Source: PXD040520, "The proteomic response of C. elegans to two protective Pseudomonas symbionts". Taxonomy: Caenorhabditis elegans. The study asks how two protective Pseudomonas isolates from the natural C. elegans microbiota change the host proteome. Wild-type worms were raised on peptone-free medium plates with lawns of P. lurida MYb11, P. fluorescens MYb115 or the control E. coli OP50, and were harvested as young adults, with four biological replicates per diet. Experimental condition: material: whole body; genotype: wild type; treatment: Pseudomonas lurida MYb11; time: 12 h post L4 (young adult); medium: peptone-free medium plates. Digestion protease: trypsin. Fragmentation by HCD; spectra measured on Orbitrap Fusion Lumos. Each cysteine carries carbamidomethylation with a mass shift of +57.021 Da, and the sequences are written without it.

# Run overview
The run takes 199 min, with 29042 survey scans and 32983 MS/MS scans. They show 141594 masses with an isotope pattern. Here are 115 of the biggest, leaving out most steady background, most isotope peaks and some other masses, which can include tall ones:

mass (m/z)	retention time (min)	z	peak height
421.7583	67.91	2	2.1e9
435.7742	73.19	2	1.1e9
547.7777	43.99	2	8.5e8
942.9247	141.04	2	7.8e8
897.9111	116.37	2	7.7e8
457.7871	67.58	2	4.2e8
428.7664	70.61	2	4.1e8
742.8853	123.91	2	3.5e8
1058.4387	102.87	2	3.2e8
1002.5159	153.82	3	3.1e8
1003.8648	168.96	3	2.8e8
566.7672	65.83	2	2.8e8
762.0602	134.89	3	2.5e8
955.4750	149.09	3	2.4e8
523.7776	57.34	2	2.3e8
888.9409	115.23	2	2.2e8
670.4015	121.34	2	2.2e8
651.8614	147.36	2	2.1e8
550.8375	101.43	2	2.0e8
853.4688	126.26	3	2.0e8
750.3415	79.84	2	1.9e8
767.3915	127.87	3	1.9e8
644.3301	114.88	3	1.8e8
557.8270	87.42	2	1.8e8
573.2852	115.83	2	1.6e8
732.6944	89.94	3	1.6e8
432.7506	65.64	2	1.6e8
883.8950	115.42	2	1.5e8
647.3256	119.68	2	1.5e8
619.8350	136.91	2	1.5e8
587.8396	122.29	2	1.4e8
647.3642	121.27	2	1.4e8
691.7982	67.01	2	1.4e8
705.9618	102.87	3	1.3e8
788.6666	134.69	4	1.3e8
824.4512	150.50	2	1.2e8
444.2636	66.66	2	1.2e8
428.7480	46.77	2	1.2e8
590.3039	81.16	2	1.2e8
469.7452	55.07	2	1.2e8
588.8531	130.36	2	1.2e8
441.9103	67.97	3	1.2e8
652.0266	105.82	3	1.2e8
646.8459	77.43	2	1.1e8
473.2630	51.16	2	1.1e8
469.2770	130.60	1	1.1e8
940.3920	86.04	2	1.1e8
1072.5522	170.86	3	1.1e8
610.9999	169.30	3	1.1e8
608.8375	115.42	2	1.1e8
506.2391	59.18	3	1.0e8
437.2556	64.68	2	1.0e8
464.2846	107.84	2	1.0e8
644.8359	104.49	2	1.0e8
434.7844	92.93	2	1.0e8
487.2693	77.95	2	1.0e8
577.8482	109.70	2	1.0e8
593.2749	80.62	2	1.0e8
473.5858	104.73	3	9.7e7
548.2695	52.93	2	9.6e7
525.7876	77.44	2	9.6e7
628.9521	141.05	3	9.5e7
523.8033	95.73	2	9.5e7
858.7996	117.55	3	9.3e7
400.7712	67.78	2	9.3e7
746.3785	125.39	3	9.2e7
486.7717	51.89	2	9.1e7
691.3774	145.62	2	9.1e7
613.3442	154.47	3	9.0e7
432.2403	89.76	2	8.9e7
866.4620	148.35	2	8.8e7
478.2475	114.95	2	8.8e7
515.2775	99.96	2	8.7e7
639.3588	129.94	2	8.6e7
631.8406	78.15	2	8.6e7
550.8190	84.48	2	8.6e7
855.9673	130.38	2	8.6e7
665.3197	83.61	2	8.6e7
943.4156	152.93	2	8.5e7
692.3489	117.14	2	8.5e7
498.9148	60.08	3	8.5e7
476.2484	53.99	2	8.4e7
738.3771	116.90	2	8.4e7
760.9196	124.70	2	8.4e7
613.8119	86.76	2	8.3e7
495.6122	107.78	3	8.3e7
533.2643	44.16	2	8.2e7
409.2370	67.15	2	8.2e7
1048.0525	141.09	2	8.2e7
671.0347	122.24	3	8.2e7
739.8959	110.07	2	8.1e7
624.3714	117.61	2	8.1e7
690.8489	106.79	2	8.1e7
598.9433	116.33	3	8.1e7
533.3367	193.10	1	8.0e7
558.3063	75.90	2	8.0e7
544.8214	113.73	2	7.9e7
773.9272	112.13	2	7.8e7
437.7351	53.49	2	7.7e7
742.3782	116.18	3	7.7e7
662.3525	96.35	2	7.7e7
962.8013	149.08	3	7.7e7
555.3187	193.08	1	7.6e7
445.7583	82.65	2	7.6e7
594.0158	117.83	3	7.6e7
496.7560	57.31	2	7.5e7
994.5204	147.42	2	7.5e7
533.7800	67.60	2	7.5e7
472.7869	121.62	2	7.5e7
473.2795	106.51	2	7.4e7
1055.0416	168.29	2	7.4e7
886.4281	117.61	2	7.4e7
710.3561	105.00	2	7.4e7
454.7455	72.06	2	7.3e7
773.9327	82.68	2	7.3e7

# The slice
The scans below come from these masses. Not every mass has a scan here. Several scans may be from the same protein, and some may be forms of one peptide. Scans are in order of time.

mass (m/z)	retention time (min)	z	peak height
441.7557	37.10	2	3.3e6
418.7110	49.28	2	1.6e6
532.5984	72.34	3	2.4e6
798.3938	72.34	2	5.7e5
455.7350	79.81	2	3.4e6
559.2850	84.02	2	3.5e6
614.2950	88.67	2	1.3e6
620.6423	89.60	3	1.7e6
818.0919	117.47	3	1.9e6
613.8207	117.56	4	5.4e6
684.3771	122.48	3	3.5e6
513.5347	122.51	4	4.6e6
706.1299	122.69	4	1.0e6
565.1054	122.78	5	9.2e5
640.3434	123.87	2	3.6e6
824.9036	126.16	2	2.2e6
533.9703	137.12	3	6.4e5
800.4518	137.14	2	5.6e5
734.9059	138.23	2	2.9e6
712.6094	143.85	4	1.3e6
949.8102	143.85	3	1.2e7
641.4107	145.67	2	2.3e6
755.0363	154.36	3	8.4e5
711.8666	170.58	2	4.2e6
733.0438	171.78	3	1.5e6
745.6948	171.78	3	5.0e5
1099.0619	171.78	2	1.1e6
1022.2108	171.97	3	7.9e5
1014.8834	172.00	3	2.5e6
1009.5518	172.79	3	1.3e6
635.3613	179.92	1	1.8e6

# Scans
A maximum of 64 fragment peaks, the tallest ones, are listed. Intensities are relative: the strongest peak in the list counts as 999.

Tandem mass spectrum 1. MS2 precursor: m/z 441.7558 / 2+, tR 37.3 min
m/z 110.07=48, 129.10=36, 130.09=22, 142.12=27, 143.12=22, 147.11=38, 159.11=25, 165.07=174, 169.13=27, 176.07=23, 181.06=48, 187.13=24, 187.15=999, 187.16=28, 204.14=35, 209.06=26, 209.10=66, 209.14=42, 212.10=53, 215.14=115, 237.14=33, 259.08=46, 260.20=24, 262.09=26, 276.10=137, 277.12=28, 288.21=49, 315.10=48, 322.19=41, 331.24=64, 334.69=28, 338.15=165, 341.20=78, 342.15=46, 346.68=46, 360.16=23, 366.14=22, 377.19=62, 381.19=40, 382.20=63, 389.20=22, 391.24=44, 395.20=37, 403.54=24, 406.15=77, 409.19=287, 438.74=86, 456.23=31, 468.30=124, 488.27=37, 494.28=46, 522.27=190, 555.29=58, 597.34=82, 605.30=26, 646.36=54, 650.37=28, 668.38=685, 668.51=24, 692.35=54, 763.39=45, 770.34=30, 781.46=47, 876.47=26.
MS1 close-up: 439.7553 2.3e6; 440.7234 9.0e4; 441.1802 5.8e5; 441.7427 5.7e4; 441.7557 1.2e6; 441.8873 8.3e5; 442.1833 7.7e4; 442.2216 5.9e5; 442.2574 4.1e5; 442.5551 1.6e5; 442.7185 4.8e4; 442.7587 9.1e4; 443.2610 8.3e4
Peptide candidates:
1. TIAEHALK (prob. 99%)
From: transketolase (tkt-1, O17759)
Identified fragments: y1+ = 147.11; y2+ = 260.20; y3+ = 331.24; y4+ = 468.30; y5+ = 597.34; y6+ = 668.38; y6++ = 334.69; y7+ = 781.46; y7++ = 391.24; b2+ = 215.14; y1-H2O+ = 129.10; y1-NH3+ = 130.09; y6-H2O+ = 650.37; a2+ = 187.15; internal HA = 209.10; internal HAL = 322.19; internal AEH = 338.15; internal AEHA = 409.19; immonium H = 110.07

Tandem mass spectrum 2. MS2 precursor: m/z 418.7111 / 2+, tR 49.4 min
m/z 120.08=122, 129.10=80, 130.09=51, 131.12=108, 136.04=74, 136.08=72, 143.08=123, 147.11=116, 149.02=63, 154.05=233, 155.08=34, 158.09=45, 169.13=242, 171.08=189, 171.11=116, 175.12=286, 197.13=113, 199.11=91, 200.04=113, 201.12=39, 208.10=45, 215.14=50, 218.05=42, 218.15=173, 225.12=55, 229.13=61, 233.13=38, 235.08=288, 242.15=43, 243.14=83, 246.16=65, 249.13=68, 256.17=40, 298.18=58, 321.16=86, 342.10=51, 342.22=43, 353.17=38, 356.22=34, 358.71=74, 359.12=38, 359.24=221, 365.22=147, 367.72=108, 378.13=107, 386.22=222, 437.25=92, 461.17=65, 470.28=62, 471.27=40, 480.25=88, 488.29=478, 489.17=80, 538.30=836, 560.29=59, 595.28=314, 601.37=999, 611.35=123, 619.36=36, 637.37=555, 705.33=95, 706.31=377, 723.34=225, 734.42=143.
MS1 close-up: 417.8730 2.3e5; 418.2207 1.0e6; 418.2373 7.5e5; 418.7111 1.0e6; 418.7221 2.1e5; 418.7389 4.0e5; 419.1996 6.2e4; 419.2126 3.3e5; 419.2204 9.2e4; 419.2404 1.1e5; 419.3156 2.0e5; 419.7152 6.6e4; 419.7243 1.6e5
Peptide candidates:
1. LQDDFAK (prob. 99%)
From: Uncharacterized helicase C28H8.3 (C28H8.3, Q09475)
Identified fragments: y1+ = 147.11; y2+ = 218.15; y3+ = 365.22; y4+ = 480.25; y5+ = 595.28; y6+ = 723.34; b2+ = 242.15; y1-H2O+ = 129.10; y1-NH3+ = 130.09; y2-NH3+ = 201.12; y6-H2O+ = 705.33; y6-NH3+ = 706.31; y6-H2O++ = 353.17; b2-NH3+ = 225.12; internal QDD = 359.12; internal DDF = 378.13; immonium F = 120.08
Another precursor seems to contribute: TPVTVYR, 2+, precursor 418.24. Ions: y1+ = 175.12; b2+ = 199.11; b3+ = 298.18; y3+ = 437.25; y4+ = 538.30; y5+ = 637.37; y6+ = 734.42

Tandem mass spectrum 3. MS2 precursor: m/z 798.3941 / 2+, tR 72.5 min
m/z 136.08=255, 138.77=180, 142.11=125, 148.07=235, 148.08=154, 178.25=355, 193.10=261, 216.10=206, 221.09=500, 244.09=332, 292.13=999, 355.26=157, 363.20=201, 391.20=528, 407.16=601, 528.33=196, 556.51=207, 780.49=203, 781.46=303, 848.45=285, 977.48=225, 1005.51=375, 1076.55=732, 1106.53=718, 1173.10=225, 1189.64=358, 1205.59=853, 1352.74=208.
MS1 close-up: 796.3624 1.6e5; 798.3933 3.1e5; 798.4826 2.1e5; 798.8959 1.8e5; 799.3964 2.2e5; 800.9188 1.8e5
Peptide candidates:
1. GYAVVEEEVTDEKK (prob. 90%)
From: Uncharacterized helicase C28H8.3 (C28H8.3, Q09475)
Identified fragments: y7+ = 848.45; y8+ = 977.48; y9+ = 1106.53; y10+ = 1205.59; b2+ = 221.09; b3+ = 292.13; b4+ = 391.20; a2+ = 193.10; a4+ = 363.20; immonium Y = 136.08

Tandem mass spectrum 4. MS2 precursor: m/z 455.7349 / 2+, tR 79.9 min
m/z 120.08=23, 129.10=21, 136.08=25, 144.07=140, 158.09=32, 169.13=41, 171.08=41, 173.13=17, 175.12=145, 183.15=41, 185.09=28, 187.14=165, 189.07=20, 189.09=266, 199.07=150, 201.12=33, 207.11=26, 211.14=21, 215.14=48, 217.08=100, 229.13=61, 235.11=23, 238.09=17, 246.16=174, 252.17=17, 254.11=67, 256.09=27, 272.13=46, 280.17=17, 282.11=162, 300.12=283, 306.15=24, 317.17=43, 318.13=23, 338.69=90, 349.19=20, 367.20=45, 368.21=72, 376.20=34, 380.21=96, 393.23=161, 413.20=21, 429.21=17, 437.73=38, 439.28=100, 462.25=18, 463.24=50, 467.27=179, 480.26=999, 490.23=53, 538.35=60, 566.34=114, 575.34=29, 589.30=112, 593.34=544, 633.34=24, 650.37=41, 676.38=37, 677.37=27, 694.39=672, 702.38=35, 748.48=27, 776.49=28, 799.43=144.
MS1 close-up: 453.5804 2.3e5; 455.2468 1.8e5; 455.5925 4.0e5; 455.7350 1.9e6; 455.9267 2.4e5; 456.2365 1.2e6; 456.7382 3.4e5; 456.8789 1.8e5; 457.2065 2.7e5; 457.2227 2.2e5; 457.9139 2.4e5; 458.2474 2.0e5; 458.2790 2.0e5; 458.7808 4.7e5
Peptide candidates:
1. DTTLSFAR (prob. 99%)
From: Uncharacterized helicase C28H8.3 (C28H8.3, Q09475)
Identified fragments: y1+ = 175.12; y2+ = 246.16; y3+ = 393.23; y4+ = 480.26; y5+ = 593.34; y6+ = 694.39; b2+ = 217.08; b3+ = 318.13; y1-NH3+ = 158.09; y2-NH3+ = 229.13; y3-NH3+ = 376.20; y4-H2O+ = 462.25; y4-NH3+ = 463.24; y5-H2O+ = 575.34; y6-H2O+ = 676.38; y6-NH3+ = 677.37; y6-H2O++ = 338.69; b2-H2O+ = 199.07; b3-H2O+ = 300.12; b4-H2O+ = 413.20; a2+ = 189.09; internal LS-CO = 173.13; internal TL-CO = 187.14; internal LS = 201.12; internal SF-CO = 207.11; internal TL = 215.14; internal SF = 235.11; internal SFA = 306.15; immonium F = 120.08

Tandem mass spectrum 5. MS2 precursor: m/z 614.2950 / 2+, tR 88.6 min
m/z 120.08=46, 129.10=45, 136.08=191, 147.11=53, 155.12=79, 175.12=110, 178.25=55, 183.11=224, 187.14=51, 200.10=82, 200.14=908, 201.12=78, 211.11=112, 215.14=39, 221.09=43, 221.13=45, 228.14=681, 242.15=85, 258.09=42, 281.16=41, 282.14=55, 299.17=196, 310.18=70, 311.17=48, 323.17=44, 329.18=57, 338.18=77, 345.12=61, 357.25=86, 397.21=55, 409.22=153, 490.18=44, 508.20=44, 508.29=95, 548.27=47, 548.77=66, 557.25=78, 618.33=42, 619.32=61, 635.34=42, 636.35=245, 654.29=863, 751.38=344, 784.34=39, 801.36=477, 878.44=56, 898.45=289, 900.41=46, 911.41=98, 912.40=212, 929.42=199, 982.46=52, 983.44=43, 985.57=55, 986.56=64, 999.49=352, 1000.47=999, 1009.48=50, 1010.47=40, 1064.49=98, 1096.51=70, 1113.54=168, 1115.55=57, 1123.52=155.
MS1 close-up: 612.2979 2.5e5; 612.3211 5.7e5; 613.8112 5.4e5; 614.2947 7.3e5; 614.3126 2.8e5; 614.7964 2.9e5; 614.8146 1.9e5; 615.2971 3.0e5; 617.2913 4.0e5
Peptide candidates:
1. NLAQFPCSYK (prob. 99%)
From: Uncharacterized helicase C28H8.3 (C28H8.3, Q09475)
Identified fragments: y1+ = 147.11; y2+ = 310.18; y3+ = 397.21; y5+ = 654.29; y6+ = 801.36; y7+ = 929.42; y8+ = 1000.47; y9+ = 1113.54; b2+ = 228.14; b3+ = 299.17; y1-H2O+ = 129.10; y6-NH3+ = 784.34; y7-H2O+ = 911.41; y7-NH3+ = 912.40; y8-H2O+ = 982.46; y8-NH3+ = 983.44; y9-NH3+ = 1096.51; y9-H2O++ = 548.27; b2-NH3+ = 211.11; b3-H2O+ = 281.16; b3-NH3+ = 282.14; b4-H2O+ = 409.22; b8-H2O+ = 900.41; a2+ = 200.14; internal AQ = 200.10; internal PC = 258.09; internal PCS = 345.12; immonium F = 120.08; immonium Y = 136.08
Another precursor seems to contribute: INTFDQVAYR, 2+, precursor 613.81. Ions: y1+ = 175.12; b3+ = 329.18; y2+ = 338.18; y4+ = 508.29; y5+ = 636.35; y6+ = 751.38; y7+ = 898.45; y8+ = 999.49

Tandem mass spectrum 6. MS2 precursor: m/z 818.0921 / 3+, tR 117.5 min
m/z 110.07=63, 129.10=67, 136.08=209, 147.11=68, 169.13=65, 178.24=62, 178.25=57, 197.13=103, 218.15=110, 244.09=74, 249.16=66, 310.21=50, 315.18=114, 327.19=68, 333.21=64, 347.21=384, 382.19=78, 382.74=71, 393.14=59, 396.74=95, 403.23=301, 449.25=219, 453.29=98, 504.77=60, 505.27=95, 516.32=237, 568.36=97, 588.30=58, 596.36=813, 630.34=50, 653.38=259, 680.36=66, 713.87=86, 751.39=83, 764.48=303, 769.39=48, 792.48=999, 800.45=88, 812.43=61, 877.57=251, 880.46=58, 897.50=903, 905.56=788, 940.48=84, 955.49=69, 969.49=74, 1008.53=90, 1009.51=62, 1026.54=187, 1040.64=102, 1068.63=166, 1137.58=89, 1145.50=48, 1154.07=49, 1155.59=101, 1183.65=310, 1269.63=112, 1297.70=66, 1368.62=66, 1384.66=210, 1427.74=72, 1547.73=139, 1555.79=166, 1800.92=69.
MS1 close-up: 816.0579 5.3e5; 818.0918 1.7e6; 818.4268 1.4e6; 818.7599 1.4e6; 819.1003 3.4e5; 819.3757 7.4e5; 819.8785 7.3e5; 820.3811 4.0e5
Peptide candidates:
1. TGRPALPVLYDNEEPFHIGQAK (prob. 99%)
From: transketolase (tkt-1, O17759)
Identified fragments: y1+ = 147.11; y2+ = 218.15; y4+ = 403.23; y5+ = 516.32; y6+ = 653.38; y6++ = 327.19; y7+ = 800.45; y8+ = 897.50; y8++ = 449.25; y9+ = 1026.54; y10+ = 1155.59; y11+ = 1269.63; y12+ = 1384.66; y13+ = 1547.73; b3+ = 315.18; b6+ = 596.36; b7++ = 347.21; b8+ = 792.48; b8++ = 396.74; b9+ = 905.56; b9++ = 453.29; b10+ = 1068.63; b11+ = 1183.65; b12+ = 1297.70; b13++ = 713.87; b14+ = 1555.79; y1-H2O+ = 129.10; y8-NH3+ = 880.46; y9-H2O+ = 1008.53; y9-NH3+ = 1009.51; y9-H2O++ = 504.77; y10-H2O+ = 1137.58; b14-H2O++ = 769.39; a6+ = 568.36; a8+ = 764.48; a9+ = 877.57; a10+ = 1040.64; internal PV-CO = 169.13; internal PV = 197.13; internal NE = 244.09; internal LPV = 310.21; internal PFH = 382.19; internal YDN = 393.14; internal PFHIGQ = 680.36; immonium H = 110.07; immonium Y = 136.08

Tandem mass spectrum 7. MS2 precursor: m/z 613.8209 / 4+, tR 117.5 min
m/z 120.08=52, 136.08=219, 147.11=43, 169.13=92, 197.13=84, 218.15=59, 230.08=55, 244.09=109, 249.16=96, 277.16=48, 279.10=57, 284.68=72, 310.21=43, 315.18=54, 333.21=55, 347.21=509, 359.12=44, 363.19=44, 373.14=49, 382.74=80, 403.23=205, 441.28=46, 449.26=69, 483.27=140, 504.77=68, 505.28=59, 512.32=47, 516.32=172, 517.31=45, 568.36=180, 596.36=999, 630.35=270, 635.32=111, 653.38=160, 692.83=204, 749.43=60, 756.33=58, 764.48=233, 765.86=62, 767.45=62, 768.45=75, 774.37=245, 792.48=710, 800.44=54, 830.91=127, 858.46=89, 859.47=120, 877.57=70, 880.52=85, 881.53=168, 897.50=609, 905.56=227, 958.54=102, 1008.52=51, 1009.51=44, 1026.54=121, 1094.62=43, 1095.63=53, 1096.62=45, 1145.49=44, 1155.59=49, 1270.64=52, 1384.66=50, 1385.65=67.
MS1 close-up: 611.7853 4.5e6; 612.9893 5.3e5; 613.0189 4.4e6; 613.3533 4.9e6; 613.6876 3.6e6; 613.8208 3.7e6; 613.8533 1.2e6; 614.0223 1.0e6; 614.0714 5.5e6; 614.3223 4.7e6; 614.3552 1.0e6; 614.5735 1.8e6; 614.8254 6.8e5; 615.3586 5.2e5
The same neutral mass as scan 6, at another charge and at about the same time. Recurring here: that scan's y4+, y5+, y6+, y8+, y8++, y9+, y10+ and y12+.
Peptide candidates:
1. TGRPALPVLYDNEEPFHIGQAK (prob. 99%)
From: transketolase (tkt-1, O17759)
Identified fragments: y1+ = 147.11; y2+ = 218.15; y4+ = 403.23; y5+ = 516.32; y6+ = 653.38; y8+ = 897.50; y8++ = 449.26; y9+ = 1026.54; y10+ = 1155.59; y11++ = 635.32; y12+ = 1384.66; y12++ = 692.83; y13++ = 774.37; y14++ = 830.91; b3+ = 315.18; b5+ = 483.27; b6+ = 596.36; b7++ = 347.21; b8+ = 792.48; b9+ = 905.56; y9-H2O++ = 504.77; y13-NH3++ = 765.86; a6+ = 568.36; a8+ = 764.48; a9+ = 877.57; internal PV-CO = 169.13; internal PV = 197.13; internal DN = 230.08; internal NE = 244.09; internal LY-CO = 249.16; internal LY = 277.16; internal YD = 279.10; internal LPV = 310.21; internal DNE = 359.12; internal NEE = 373.14; immonium F = 120.08; immonium Y = 136.08; y12+ isotope = 1385.65
Another precursor seems to contribute: KGVNLPGTIVDLPAVSEK, 3+, precursor 613.02. Ions: y3+ = 363.19; b5+ = 512.32; y6+ = 630.35; b8+ = 767.45; y8+ = 858.46; b11+ = 1094.62

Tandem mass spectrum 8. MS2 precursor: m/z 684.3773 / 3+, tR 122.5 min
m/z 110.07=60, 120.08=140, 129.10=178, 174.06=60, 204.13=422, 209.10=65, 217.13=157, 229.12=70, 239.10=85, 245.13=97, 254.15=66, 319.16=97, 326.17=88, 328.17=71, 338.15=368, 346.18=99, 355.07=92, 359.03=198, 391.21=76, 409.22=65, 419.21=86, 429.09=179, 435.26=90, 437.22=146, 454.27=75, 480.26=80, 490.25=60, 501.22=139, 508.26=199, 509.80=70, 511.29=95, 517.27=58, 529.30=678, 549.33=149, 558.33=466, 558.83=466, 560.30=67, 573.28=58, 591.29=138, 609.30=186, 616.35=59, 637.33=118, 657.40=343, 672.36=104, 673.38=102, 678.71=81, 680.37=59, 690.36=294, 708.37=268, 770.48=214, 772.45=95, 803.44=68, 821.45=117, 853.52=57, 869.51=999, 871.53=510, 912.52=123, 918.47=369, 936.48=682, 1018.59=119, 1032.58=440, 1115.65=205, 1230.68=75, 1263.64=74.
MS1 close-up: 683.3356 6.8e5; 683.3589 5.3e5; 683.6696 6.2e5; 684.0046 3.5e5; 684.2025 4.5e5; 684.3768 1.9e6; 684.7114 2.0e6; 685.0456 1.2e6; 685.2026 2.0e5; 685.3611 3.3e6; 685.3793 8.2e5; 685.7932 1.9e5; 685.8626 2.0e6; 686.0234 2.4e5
Peptide candidates:
1. EGIHATVIDPFTIKPLDGK (prob. 99%)
From: transketolase (tkt-1, O17759)
Identified fragments: y2+ = 204.13; y3+ = 319.16; y5+ = 529.30; y6+ = 657.40; y7+ = 770.48; y8+ = 871.53; y9+ = 1018.59; y9++ = 509.80; y10+ = 1115.65; y10++ = 558.33; y11+ = 1230.68; b4+ = 437.22; b5+ = 508.26; b6+ = 609.30; b7+ = 708.37; b8+ = 821.45; b9+ = 936.48; b10++ = 517.27; y1-H2O+ = 129.10; y5-H2O+ = 511.29; y8-H2O+ = 853.52; y10-H2O++ = 549.33; b4-H2O+ = 419.21; b5-H2O+ = 490.25; b6-H2O+ = 591.29; b7-H2O+ = 690.36; b9-H2O+ = 918.47; b12-H2O+ = 1263.64; a4+ = 409.22; a5+ = 480.26; precursor-NH3+++ = 678.71; internal HA = 209.10; internal PF-CO = 217.13; internal ID = 229.12; internal PF = 245.13; internal IDP = 326.17; internal PFT-H2O = 328.17; internal PFT = 346.18; internal KPLD = 454.27; immonium H = 110.07; immonium F = 120.08; y10++ isotope = 558.83

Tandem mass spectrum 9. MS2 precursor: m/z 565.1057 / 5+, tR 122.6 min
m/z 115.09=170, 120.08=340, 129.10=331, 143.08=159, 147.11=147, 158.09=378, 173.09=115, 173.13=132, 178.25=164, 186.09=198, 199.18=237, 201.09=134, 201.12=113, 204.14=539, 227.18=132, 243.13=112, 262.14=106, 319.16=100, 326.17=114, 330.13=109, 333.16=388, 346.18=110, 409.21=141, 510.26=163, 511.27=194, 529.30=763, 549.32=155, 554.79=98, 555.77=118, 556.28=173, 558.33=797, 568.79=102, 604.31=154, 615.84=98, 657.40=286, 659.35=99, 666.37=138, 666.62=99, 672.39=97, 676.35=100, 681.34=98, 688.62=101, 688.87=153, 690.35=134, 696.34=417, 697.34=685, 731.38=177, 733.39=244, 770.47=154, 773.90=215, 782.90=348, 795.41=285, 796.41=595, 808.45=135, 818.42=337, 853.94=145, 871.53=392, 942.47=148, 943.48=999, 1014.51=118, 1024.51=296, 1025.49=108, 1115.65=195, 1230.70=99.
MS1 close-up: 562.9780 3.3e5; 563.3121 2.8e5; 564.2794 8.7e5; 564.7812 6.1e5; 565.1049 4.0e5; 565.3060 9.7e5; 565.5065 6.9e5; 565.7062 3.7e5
Compared with scan 8, the neutral mass is about 770.38 Da heavier. Recurring here: scan 8's y3+, y5+, y6+, y7+, y8+, y10+, y10++ and y11+.
Peptide candidates:
1. AAEELEKEGIHATVIDPFTIKPLDGK (prob. 99%)
From: transketolase (tkt-1, O17759)
Identified fragments: y1+ = 147.11; y2+ = 204.14; y3+ = 319.16; y5+ = 529.30; y6+ = 657.40; y7+ = 770.47; y8+ = 871.53; y10+ = 1115.65; y10++ = 558.33; y11+ = 1230.70; y11++ = 615.84; y12++ = 672.39; b2+ = 143.08; b11++ = 604.31; b13++ = 690.35; b15++ = 796.41; b16++ = 853.94; y1-H2O+ = 129.10; y10-H2O++ = 549.32; b13-H2O++ = 681.34; b14-NH3++ = 731.38; a2+ = 115.09; internal IDP = 326.17; internal AEE = 330.13; internal PFT = 346.18; immonium F = 120.08

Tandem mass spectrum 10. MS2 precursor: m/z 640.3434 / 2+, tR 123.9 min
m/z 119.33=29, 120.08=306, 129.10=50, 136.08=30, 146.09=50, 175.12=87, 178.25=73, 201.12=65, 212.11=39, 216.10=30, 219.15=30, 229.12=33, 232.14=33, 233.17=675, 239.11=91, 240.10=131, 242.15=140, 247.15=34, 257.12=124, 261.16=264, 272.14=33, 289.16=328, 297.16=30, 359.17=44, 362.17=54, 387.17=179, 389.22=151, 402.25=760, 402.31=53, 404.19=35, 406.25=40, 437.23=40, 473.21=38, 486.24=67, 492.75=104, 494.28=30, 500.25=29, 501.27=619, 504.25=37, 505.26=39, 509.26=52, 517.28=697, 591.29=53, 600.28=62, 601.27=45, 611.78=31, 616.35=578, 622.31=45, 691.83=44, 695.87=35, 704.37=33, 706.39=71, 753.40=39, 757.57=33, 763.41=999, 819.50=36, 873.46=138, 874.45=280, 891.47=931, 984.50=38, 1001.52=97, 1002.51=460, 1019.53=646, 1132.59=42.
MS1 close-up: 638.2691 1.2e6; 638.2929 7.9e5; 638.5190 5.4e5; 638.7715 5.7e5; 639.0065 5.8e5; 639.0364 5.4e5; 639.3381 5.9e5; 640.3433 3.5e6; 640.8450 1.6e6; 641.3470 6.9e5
Peptide candidates:
1. FLQQFVDIGGR (prob. 99%)
From: Uncharacterized helicase C28H8.3 (C28H8.3, Q09475)
Identified fragments: y1+ = 175.12; y2+ = 232.14; y3+ = 289.16; y4+ = 402.25; y6+ = 616.35; y8+ = 891.47; y9+ = 1019.53; b2+ = 261.16; b3+ = 389.22; b4+ = 517.28; b6+ = 763.41; y3-NH3+ = 272.14; y8-H2O+ = 873.46; y8-NH3+ = 874.45; y8-H2O++ = 437.23; y9-H2O+ = 1001.52; y9-NH3+ = 1002.51; y9-H2O++ = 501.27; b4-NH3+ = 500.25; a2+ = 233.17; internal DI-CO = 201.12; internal FV-CO = 219.15; internal DI = 229.12; internal LQ = 242.15; internal FV = 247.15; internal QQ = 257.12; internal FVD = 362.17; internal QQF = 404.19; immonium F = 120.08

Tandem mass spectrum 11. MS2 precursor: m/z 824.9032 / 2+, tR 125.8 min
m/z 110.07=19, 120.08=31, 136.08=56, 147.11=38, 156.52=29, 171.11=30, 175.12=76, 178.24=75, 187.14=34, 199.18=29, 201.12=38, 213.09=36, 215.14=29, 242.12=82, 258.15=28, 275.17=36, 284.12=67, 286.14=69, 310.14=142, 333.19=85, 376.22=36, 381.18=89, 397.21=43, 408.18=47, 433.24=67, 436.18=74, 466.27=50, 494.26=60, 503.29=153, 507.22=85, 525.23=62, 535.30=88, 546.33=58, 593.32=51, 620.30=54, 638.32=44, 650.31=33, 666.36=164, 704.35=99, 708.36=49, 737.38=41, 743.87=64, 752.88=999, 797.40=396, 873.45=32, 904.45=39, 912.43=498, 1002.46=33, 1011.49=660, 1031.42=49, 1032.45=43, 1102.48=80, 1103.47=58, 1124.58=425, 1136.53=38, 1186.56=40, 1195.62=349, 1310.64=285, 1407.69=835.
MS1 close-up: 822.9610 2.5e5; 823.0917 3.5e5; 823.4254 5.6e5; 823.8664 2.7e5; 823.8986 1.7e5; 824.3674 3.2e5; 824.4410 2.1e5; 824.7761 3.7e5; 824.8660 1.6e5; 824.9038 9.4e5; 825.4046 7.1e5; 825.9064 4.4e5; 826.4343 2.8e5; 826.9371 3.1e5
Peptide candidates:
1. SGPPDALVDMYGISAR (prob. 99%)
From: transketolase (tkt-1, O17759)
Identified fragments: y1+ = 175.12; y3+ = 333.19; y5+ = 503.29; y6+ = 666.36; y7+ = 797.40; y8+ = 912.43; y9+ = 1011.49; y10+ = 1124.58; y11+ = 1195.62; y12+ = 1310.64; y13+ = 1407.69; y13++ = 704.35; y14++ = 752.88; b3+ = 242.12; b6+ = 525.23; b7+ = 638.32; b8+ = 737.38; y14-H2O++ = 743.87; b5-H2O+ = 436.18; b6-H2O+ = 507.22; b7-H2O+ = 620.30; internal GI = 171.11; internal IS = 201.12; internal PD = 213.09; internal GIS = 258.15; internal PDA = 284.12; internal PPD = 310.14; internal PPDA = 381.18; internal PDAL = 397.21; internal PPDAL = 494.26; immonium Y = 136.08

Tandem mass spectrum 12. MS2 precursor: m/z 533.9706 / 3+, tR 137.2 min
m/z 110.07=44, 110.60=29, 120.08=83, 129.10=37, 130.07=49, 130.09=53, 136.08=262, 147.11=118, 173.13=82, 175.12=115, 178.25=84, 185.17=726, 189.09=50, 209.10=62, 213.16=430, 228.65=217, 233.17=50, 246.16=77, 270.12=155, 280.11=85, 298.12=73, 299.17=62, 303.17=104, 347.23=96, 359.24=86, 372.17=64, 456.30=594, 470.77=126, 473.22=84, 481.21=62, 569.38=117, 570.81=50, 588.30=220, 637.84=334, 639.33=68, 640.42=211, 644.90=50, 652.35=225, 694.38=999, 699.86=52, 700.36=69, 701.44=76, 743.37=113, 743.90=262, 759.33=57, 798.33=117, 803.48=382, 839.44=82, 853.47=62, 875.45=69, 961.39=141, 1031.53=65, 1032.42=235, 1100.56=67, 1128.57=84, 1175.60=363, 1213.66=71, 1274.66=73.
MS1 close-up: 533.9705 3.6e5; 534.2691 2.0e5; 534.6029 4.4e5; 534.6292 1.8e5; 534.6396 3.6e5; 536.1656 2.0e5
Peptide candidates:
1. IVLVGSGVTLYESLK with a sodium ion in place of a proton (+21.982 Da) (unlocalised) (prob. 90%)
From: transketolase (tkt-1, O17759)
Identified fragments: y1+ = 147.11; y3+ = 347.23; y7+ = 875.45; y11+ = 1175.60; y11++ = 588.30; y12++ = 637.84; y13++ = 694.38; b2+ = 213.16; y1-H2O+ = 129.10; y1-NH3+ = 130.09; y10-H2O+ = 1100.56; a2+ = 185.17; immonium Y = 136.08

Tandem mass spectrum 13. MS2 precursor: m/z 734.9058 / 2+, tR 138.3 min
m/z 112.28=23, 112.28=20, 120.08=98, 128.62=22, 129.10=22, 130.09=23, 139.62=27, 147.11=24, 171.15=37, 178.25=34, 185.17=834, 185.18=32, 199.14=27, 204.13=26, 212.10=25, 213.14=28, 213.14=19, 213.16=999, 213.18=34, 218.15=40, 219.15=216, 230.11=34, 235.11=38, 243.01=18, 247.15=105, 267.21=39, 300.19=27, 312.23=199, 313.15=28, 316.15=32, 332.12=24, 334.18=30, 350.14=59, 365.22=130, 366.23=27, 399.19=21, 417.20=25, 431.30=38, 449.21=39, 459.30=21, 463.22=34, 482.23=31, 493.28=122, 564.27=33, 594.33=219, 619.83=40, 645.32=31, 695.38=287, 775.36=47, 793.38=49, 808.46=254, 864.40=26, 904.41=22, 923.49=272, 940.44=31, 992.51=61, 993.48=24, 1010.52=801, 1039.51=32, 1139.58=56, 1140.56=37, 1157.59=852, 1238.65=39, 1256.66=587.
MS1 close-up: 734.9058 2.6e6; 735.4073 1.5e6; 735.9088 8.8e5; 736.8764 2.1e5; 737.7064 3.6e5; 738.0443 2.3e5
Peptide candidates:
1. LVVFSDLTTQFAK (prob. 99%)
From: Uncharacterized helicase C28H8.3 (C28H8.3, Q09475)
Identified fragments: y1+ = 147.11; y2+ = 218.15; y3+ = 365.22; y4+ = 493.28; y5+ = 594.33; y6+ = 695.38; y7+ = 808.46; y8+ = 923.49; y9+ = 1010.52; y10+ = 1157.59; y11+ = 1256.66; b2+ = 213.16; b3+ = 312.23; y1-H2O+ = 129.10; y1-NH3+ = 130.09; y9-H2O+ = 992.51; y10-H2O+ = 1139.58; y10-NH3+ = 1140.56; y11-H2O+ = 1238.65; y11-H2O++ = 619.83; a2+ = 185.17; internal VV-CO = 171.15; internal VV = 199.14; internal TQ-H2O = 212.10; internal VF-CO = 219.15; internal TQ = 230.11; internal FS = 235.11; internal VF = 247.15; internal SDL = 316.15; internal FSD-H2O = 332.12; internal VFS = 334.18; internal FSD = 350.14; internal SDLT = 417.20; internal VFSD = 449.21; internal FSDL = 463.22; immonium F = 120.08

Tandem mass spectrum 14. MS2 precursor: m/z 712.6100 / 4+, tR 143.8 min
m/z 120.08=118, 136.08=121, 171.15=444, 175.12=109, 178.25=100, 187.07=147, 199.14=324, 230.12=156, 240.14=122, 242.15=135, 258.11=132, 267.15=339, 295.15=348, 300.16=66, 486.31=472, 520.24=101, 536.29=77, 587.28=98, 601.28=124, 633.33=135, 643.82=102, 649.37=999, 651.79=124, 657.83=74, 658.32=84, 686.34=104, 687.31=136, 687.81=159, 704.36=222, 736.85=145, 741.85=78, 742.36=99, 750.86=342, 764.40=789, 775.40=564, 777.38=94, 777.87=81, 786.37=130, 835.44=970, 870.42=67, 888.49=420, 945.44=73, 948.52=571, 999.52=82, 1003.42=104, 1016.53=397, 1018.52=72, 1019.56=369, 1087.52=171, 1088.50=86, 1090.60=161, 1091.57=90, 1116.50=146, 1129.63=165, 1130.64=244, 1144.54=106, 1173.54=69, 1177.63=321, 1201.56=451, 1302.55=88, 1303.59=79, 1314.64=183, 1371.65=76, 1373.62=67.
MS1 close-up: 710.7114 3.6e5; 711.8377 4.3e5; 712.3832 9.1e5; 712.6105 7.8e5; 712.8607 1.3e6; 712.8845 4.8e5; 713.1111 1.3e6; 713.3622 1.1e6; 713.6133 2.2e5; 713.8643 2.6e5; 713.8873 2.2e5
Peptide candidates:
1. VVTTEDHYAAGGIGEAVSAALADYPTIR (prob. 99%)
From: transketolase (tkt-1, O17759)
Identified fragments: y1+ = 175.12; y4+ = 486.31; y5+ = 649.37; y6+ = 764.40; y7+ = 835.44; y8+ = 948.52; y9+ = 1019.56; y10+ = 1090.60; y11+ = 1177.63; b2+ = 199.14; b8+ = 945.44; b10+ = 1087.52; b11+ = 1144.54; b12+ = 1201.56; b12++ = 601.28; b13+ = 1314.64; b13++ = 657.83; b14+ = 1371.65; b14++ = 686.34; b15++ = 750.86; b16++ = 786.37; b15-H2O++ = 741.85; b16-H2O++ = 777.38; b18-H2O++ = 870.42; a2+ = 171.15; internal GE = 187.07; internal SAA = 230.12; internal GEA = 258.11; internal IGE = 300.16; immonium Y = 136.08; b15-H2O++ isotope = 742.36

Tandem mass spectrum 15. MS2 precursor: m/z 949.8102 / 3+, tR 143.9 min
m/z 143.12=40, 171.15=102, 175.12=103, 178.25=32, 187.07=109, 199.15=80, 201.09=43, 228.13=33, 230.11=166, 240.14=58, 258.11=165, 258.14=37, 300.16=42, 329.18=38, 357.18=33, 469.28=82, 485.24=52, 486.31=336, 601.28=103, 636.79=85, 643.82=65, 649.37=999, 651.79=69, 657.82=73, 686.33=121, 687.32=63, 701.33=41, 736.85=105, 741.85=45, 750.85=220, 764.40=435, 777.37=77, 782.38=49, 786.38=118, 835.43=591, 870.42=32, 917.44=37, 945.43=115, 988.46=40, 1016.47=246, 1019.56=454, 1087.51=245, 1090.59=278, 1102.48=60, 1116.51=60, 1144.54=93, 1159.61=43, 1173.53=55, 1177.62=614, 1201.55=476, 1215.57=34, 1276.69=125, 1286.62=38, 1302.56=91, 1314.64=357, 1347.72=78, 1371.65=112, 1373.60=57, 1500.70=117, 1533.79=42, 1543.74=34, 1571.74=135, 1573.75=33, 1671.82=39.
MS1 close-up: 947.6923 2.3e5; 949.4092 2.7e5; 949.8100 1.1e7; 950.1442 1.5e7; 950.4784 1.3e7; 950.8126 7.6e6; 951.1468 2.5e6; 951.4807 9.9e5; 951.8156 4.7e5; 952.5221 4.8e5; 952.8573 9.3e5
The same neutral mass as scan 14, in a different charge state and at about the same time. The peaks in common include that scan's y1+, y4+, y5+, y6+, y7+, y9+, y10+ and y11+.
Peptide candidates:
1. VVTTEDHYAAGGIGEAVSAALADYPTIR (prob. 99%)
From: transketolase (tkt-1, O17759)
Identified fragments: y1+ = 175.12; y4+ = 486.31; y5+ = 649.37; y6+ = 764.40; y7+ = 835.43; y9+ = 1019.56; y10+ = 1090.59; y11+ = 1177.62; y12+ = 1276.69; y13+ = 1347.72; y15+ = 1533.79; b2+ = 199.15; b7+ = 782.38; b8+ = 945.43; b9+ = 1016.47; b10+ = 1087.51; b11+ = 1144.54; b12+ = 1201.55; b12++ = 601.28; b13+ = 1314.64; b13++ = 657.82; b14+ = 1371.65; b14++ = 686.33; b15+ = 1500.70; b15++ = 750.85; b16+ = 1571.74; b16++ = 786.38; y4-NH3+ = 469.28; y11-H2O+ = 1159.61; y24-NH3++ = 1215.57; b15-H2O++ = 741.85; b16-H2O++ = 777.37; b18-H2O++ = 870.42; a2+ = 171.15; a8+ = 917.44; a16+ = 1543.74; internal GE = 187.07; internal EA = 201.09; internal GGI = 228.13; internal SAA = 230.11; internal GEA = 258.11; internal IGE = 300.16; internal AVSA = 329.18; internal GIGE = 357.18

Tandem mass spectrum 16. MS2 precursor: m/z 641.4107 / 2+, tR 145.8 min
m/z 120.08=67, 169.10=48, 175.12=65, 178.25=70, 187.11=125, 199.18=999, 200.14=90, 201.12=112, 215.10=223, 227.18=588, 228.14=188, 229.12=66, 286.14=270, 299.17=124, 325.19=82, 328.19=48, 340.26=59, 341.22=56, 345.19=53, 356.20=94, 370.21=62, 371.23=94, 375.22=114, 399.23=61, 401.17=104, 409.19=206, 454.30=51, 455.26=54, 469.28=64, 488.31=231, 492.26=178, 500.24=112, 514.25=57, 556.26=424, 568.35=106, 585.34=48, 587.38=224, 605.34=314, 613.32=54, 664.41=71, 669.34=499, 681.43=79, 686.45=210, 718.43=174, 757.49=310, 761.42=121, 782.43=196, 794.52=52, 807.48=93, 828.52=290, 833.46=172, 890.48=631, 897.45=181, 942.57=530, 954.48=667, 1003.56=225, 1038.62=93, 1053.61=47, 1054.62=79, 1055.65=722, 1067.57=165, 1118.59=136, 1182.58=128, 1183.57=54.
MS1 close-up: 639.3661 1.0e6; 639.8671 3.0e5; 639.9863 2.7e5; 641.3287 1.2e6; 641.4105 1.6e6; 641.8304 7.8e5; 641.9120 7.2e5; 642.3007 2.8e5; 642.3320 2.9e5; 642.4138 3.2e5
Peptide candidates:
1. LILNAAVVLLDK (prob. 99%)
From: Uncharacterized helicase C28H8.3 (C28H8.3, Q09475)
Identified fragments: y3+ = 375.22; y4+ = 488.31; y5+ = 587.38; y6+ = 686.45; y7+ = 757.49; y8+ = 828.52; y9+ = 942.57; y10+ = 1055.65; b2+ = 227.18; b3+ = 340.26; b4+ = 454.30; b8+ = 794.52; y10-NH3+ = 1038.62; a2+ = 199.18; internal LNA = 299.17; internal ILN = 341.22; internal NAAV = 356.20; internal LNAA = 370.21
Another precursor seems to contribute: VDIGDILFSM(+15.99)R, 2+, precursor 641.33. Ions: y1+ = 175.12; b2+ = 215.10; b3+ = 328.19; y3+ = 409.19; b5+ = 500.24; y4+ = 556.26; b6+ = 613.32; y5+ = 669.34; y6+ = 782.43; y7+ = 897.45; y8+ = 954.48; y9+ = 1067.57; y10+ = 1182.58

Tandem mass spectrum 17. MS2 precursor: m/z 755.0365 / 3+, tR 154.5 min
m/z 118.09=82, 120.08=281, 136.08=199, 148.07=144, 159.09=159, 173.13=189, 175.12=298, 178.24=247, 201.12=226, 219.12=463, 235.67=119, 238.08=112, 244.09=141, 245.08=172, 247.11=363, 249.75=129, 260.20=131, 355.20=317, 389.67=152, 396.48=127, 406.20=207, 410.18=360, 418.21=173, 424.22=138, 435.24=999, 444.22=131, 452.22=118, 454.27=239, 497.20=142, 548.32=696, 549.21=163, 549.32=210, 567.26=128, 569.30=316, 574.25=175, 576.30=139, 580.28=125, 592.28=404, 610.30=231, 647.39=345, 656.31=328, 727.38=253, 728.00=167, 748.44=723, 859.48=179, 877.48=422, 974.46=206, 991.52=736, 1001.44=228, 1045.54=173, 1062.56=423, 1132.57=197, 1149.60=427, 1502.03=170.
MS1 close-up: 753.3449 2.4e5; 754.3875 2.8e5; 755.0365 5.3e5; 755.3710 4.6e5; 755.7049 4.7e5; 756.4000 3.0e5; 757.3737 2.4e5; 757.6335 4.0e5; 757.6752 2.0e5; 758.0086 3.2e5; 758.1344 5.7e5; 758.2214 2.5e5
Peptide candidates:
1. M(+15.99)VYSIFDELSANETVLPYR (prob. 99%)
From: Uncharacterized helicase C28H8.3 (C28H8.3, Q09475)
Identified fragments: y1+ = 175.12; y3+ = 435.24; y4+ = 548.32; y5+ = 647.39; y6+ = 748.44; y7+ = 877.48; y8+ = 991.52; y9+ = 1062.56; y10+ = 1149.60; b2+ = 247.11; b3+ = 410.18; b5+ = 610.30; b8+ = 1001.44; y3-NH3+ = 418.21; y7-H2O+ = 859.48; y9-NH3+ = 1045.54; y10-NH3+ = 1132.57; b5-H2O+ = 592.28; a2+ = 219.12; internal SI-CO = 173.13; internal SI = 201.12; internal NE = 244.09; internal DE = 245.08; immonium F = 120.08; immonium Y = 136.08

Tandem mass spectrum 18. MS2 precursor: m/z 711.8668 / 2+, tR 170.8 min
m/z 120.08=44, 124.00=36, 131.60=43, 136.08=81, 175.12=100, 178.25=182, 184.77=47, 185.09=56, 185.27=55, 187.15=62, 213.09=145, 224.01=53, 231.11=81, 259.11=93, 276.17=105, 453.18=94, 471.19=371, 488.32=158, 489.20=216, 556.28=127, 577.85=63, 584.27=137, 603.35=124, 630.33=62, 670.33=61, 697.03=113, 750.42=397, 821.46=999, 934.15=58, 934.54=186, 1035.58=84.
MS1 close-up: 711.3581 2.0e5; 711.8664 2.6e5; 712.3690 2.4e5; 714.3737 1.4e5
Peptide candidates:
1. (-17.03)-QFETIAFDVLTR (prob. 99%)
From: Uncharacterized helicase C28H8.3 (C28H8.3, Q09475)
Identified fragments: y1+ = 175.12; y2+ = 276.17; y4+ = 488.32; y5+ = 603.35; y6+ = 750.42; y7+ = 821.46; y8+ = 934.54; y9+ = 1035.58; b2+ = 259.11; b4+ = 489.20; b4-H2O+ = 471.19; b5-H2O+ = 584.27; a2+ = 231.11; immonium F = 120.08

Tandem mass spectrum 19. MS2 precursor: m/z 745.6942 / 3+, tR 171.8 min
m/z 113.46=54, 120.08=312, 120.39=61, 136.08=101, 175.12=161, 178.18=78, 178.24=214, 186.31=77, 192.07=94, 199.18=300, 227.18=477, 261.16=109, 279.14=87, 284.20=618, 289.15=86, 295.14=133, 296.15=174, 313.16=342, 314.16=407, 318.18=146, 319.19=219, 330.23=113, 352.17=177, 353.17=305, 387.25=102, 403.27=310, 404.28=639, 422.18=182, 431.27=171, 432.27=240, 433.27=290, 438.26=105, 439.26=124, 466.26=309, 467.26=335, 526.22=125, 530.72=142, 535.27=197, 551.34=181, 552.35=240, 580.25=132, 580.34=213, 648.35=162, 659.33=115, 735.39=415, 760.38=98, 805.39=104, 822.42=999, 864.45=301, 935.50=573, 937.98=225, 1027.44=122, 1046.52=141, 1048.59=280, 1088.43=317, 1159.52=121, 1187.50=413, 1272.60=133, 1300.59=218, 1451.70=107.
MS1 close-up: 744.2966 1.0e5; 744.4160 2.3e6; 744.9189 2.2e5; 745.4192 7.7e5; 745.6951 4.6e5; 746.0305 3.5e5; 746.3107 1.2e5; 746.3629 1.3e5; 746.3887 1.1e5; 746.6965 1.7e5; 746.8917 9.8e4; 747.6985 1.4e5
Peptide candidates:
1. GSDTFDTLAAAVILSSLICSR plus a calcium ion in place of two protons (+37.947 Da), site not determined (prob. 90%)
From: Uncharacterized helicase C28H8.3 (C28H8.3, Q09475)
Identified fragments: y1+ = 175.12; y3+ = 422.18; y4+ = 535.27; y5+ = 648.35; y6+ = 735.39; y7+ = 822.42; y8+ = 935.50; y9+ = 1048.59; y16++ = 864.45; y17++ = 937.98; y18+++ = 659.33; b11+ = 1088.43; b12+ = 1187.50; b13+ = 1300.59; y7-NH3+ = 805.39; internal AVI = 284.20; immonium F = 120.08

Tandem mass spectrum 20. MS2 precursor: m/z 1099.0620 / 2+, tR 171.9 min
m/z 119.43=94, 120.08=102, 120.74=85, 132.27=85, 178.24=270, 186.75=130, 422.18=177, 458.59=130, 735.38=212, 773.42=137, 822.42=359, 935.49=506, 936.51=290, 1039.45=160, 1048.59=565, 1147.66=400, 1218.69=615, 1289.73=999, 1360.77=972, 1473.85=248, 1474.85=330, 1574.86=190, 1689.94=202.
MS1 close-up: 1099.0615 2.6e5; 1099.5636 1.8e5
Compared with scan 19, the neutral mass is about 37.95 Da lighter. The peaks in common include that scan's y3+, y6+, y7+, y8+ and y9+.
Peptide candidates:
1. GSDTFDTLAAAVILSSLICSR (prob. 99%)
From: Uncharacterized helicase C28H8.3 (C28H8.3, Q09475)
Identified fragments: y3+ = 422.18; y6+ = 735.38; y7+ = 822.42; y8+ = 935.49; y9+ = 1048.59; y10+ = 1147.66; y11+ = 1218.69; y12+ = 1289.73; y13+ = 1360.77; y14+ = 1473.85; y16+ = 1689.94; immonium F = 120.08; y14+ isotope = 1474.85

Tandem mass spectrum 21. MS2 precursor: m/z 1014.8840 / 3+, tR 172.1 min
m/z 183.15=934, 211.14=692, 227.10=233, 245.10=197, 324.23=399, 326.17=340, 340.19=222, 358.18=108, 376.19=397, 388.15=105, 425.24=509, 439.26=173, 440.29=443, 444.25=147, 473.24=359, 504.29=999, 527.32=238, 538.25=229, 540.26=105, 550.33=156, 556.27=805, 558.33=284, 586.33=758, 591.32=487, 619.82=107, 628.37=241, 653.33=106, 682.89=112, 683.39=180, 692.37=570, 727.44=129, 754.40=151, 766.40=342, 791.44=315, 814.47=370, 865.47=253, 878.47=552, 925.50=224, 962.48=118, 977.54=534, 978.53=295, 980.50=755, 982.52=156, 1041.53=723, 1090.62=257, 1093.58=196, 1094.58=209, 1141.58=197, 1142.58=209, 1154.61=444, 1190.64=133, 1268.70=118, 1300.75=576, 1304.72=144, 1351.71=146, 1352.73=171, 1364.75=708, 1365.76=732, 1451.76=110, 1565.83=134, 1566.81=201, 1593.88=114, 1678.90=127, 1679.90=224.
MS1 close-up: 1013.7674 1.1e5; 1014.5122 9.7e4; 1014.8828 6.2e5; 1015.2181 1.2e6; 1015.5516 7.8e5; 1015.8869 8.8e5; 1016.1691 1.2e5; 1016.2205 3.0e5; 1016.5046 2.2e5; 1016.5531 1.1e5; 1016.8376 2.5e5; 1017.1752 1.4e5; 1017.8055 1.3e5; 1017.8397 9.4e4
Peptide candidates:
1. LFDPIPEITDPLVDLPILYSVTSPM(+15.99)IK (prob. 99%)
From: Uncharacterized helicase C28H8.3 (C28H8.3, Q09475)
Identified fragments: y4+ = 504.29; y5+ = 591.32; y6+ = 692.37; y7+ = 791.44; y8+ = 878.47; y9+ = 1041.53; y10+ = 1154.61; y12+ = 1364.75; y12++ = 682.89; b3+ = 376.19; b4+ = 473.24; b5+ = 586.33; b6+ = 683.39; b8+ = 925.50; b10+ = 1141.58; b12+ = 1351.71; b14+ = 1565.83; b15+ = 1678.90; y4-CH4SO+ = 440.29; y5-CH4SO+ = 527.32; y6-CH4SO+ = 628.37; y7-CH4SO+ = 727.44; y8-CH4SO+ = 814.47; y9-CH4SO+ = 977.54; y10-CH4SO+ = 1090.62; y12-CH4SO+ = 1300.75; b3-H2O+ = 358.18; a5+ = 558.33; internal LPI = 324.23; internal DPI = 326.17; internal IPE = 340.19; internal DPLV = 425.24; internal DLPI = 439.26; internal PEITD = 556.27; b10+ isotope = 1142.58; y12+ isotope = 1365.76; b15+ isotope = 1679.90

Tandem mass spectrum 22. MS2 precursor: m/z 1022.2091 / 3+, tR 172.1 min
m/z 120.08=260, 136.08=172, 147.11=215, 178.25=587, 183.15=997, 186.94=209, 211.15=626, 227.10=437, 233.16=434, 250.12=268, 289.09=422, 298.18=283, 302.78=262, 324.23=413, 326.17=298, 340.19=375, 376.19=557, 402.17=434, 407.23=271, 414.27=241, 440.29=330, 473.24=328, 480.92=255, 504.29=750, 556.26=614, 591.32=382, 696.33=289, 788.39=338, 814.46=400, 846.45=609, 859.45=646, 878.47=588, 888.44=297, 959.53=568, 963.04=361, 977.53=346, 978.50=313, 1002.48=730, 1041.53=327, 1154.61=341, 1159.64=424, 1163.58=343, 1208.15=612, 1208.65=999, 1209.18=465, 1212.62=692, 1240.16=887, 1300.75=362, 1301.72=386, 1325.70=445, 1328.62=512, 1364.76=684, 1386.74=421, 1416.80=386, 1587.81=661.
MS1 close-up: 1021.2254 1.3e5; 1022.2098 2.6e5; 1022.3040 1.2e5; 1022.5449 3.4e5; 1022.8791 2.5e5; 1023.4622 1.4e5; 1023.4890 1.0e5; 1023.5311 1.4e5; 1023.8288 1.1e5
Relative to scan 21, this peptide measures about 21.98 Da heavier. The peaks in common include scan 21's b3+, b4+, y4+, y5+, y8+, y9+, y10+ and y12+. Moved by the same mass: scan 21's b14+ to 1587.81.
Peptide candidates:
1. LFDPIPEITDPLVDLPILYSVTSPM(+15.99)IK plus a sodium ion in place of a proton (+21.982 Da), site not determined (prob. 90%)
From: Uncharacterized helicase C28H8.3 (C28H8.3, Q09475)
Identified fragments: y1+ = 147.11; y3+ = 407.23; y4+ = 504.29; y5+ = 591.32; y8+ = 878.47; y9+ = 1041.53; y10+ = 1154.61; y12+ = 1364.76; y22++ = 1240.16; b3+ = 376.19; b4+ = 473.24; b10+ = 1163.58; b14+ = 1587.81; y4-CH4SO+ = 440.29; a2+ = 233.16; internal LPI = 324.23; internal DPI = 326.17; immonium F = 120.08; immonium Y = 136.08

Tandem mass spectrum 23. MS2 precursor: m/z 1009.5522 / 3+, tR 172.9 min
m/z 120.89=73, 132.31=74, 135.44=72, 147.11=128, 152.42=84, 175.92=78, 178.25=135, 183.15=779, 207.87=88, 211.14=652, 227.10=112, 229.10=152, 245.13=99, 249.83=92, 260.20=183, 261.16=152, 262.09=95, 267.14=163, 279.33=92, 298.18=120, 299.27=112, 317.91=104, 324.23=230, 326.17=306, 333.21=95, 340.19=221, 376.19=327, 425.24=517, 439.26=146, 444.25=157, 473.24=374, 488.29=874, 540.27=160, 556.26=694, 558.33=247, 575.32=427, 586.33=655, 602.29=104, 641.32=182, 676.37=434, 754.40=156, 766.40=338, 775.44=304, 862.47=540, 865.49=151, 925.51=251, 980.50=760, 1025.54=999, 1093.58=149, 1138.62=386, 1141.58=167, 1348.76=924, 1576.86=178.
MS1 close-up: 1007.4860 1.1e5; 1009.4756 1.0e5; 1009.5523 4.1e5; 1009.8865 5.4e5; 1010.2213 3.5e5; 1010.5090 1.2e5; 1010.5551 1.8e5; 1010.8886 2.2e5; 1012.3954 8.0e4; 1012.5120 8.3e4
Compared with scan 21, the neutral mass is about 16.00 Da lighter. Recurring here: scan 21's b3+, b4+, b5+, b8+ and b10+. Shifted by that mass: scan 21's y4+ to 488.29, y5+ to 575.32, y6+ to 676.37, y7+ to 775.44, y8+ to 862.47.
Peptide candidates:
1. LFDPIPEITDPLVDLPILYSVTSPMIK (prob. 99%)
From: Uncharacterized helicase C28H8.3 (C28H8.3, Q09475)
Identified fragments: y1+ = 147.11; y2+ = 260.20; y4+ = 488.29; y5+ = 575.32; y6+ = 676.37; y7+ = 775.44; y8+ = 862.47; y9+ = 1025.54; y10+ = 1138.62; y12+ = 1348.76; y14+ = 1576.86; b2+ = 261.16; b3+ = 376.19; b4+ = 473.24; b5+ = 586.33; b8+ = 925.51; b10+ = 1141.58; a5+ = 558.33; internal PI-CO = 183.15; internal PI = 211.14; internal PE = 227.10; internal PM = 229.10; internal LPI = 324.23; internal DPI = 326.17; internal IPE = 340.19; internal DPLV = 425.24; internal DLPI = 439.26; internal PEITD = 556.26

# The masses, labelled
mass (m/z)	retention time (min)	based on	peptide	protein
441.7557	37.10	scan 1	TIAEHALK	tkt-1
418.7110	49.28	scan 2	LQDDFAK	C28H8.3
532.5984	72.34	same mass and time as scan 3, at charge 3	GYAVVEEEVTDEKK	C28H8.3
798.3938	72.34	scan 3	GYAVVEEEVTDEKK	C28H8.3
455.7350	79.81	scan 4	DTTLSFAR	C28H8.3
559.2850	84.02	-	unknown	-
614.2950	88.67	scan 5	NLAQFPCSYK	C28H8.3
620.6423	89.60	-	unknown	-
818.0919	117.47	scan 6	TGRPALPVLYDNEEPFHIGQAK	tkt-1
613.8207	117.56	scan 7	TGRPALPVLYDNEEPFHIGQAK	tkt-1
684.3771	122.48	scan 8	EGIHATVIDPFTIKPLDGK	tkt-1
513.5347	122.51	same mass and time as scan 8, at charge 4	EGIHATVIDPFTIKPLDGK	tkt-1
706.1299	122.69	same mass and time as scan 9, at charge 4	AAEELEKEGIHATVIDPFTIKPLDGK	tkt-1
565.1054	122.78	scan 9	AAEELEKEGIHATVIDPFTIKPLDGK	tkt-1
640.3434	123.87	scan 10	FLQQFVDIGGR	C28H8.3
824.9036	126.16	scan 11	SGPPDALVDMYGISAR	tkt-1
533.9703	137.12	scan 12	IVLVGSGVTLYESLK and a sodium ion in place of a proton (+21.982 Da), position not fixed by the fragments	tkt-1
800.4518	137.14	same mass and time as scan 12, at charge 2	IVLVGSGVTLYESLK and a sodium ion in place of a proton (+21.982 Da), position not fixed by the fragments	tkt-1
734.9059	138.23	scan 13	LVVFSDLTTQFAK	C28H8.3
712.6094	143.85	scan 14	VVTTEDHYAAGGIGEAVSAALADYPTIR	tkt-1
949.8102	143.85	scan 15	VVTTEDHYAAGGIGEAVSAALADYPTIR	tkt-1
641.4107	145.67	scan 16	LILNAAVVLLDK	C28H8.3
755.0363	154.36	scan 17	M(+15.99)VYSIFDELSANETVLPYR	C28H8.3
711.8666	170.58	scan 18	(-17.03)-QFETIAFDVLTR	C28H8.3
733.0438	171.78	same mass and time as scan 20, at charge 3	GSDTFDTLAAAVILSSLICSR	C28H8.3
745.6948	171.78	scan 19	GSDTFDTLAAAVILSSLICSR with a calcium ion in place of two protons (+37.947 Da) (unlocalised)	C28H8.3
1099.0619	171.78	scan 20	GSDTFDTLAAAVILSSLICSR	C28H8.3
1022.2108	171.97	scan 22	LFDPIPEITDPLVDLPILYSVTSPM(+15.99)IK plus a sodium ion in place of a proton (+21.982 Da), site not determined	C28H8.3
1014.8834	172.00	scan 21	LFDPIPEITDPLVDLPILYSVTSPM(+15.99)IK	C28H8.3
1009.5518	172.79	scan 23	LFDPIPEITDPLVDLPILYSVTSPMIK	C28H8.3
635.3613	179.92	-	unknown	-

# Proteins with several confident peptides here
- Scans 1, 6, 7, 8, 9, 11, 12, 14 and 15: 7 peptides of transketolase (tkt-1, O17759). These scans cover residues 470-491, 501-549, 554-581 and 593-608 of its 618 residues.
- Scans 2, 3, 4, 5, 10, 13, 16, 17, 18, 19, 20, 21, 22 and 23: 11 peptides of Uncharacterized helicase C28H8.3 (C28H8.3, Q09475). These scans cover residues 93-102, 149-159, 162-182, 243-254, 334-354, 380-391, 409-434, 453-479 and 572-585 of its 1714 residues.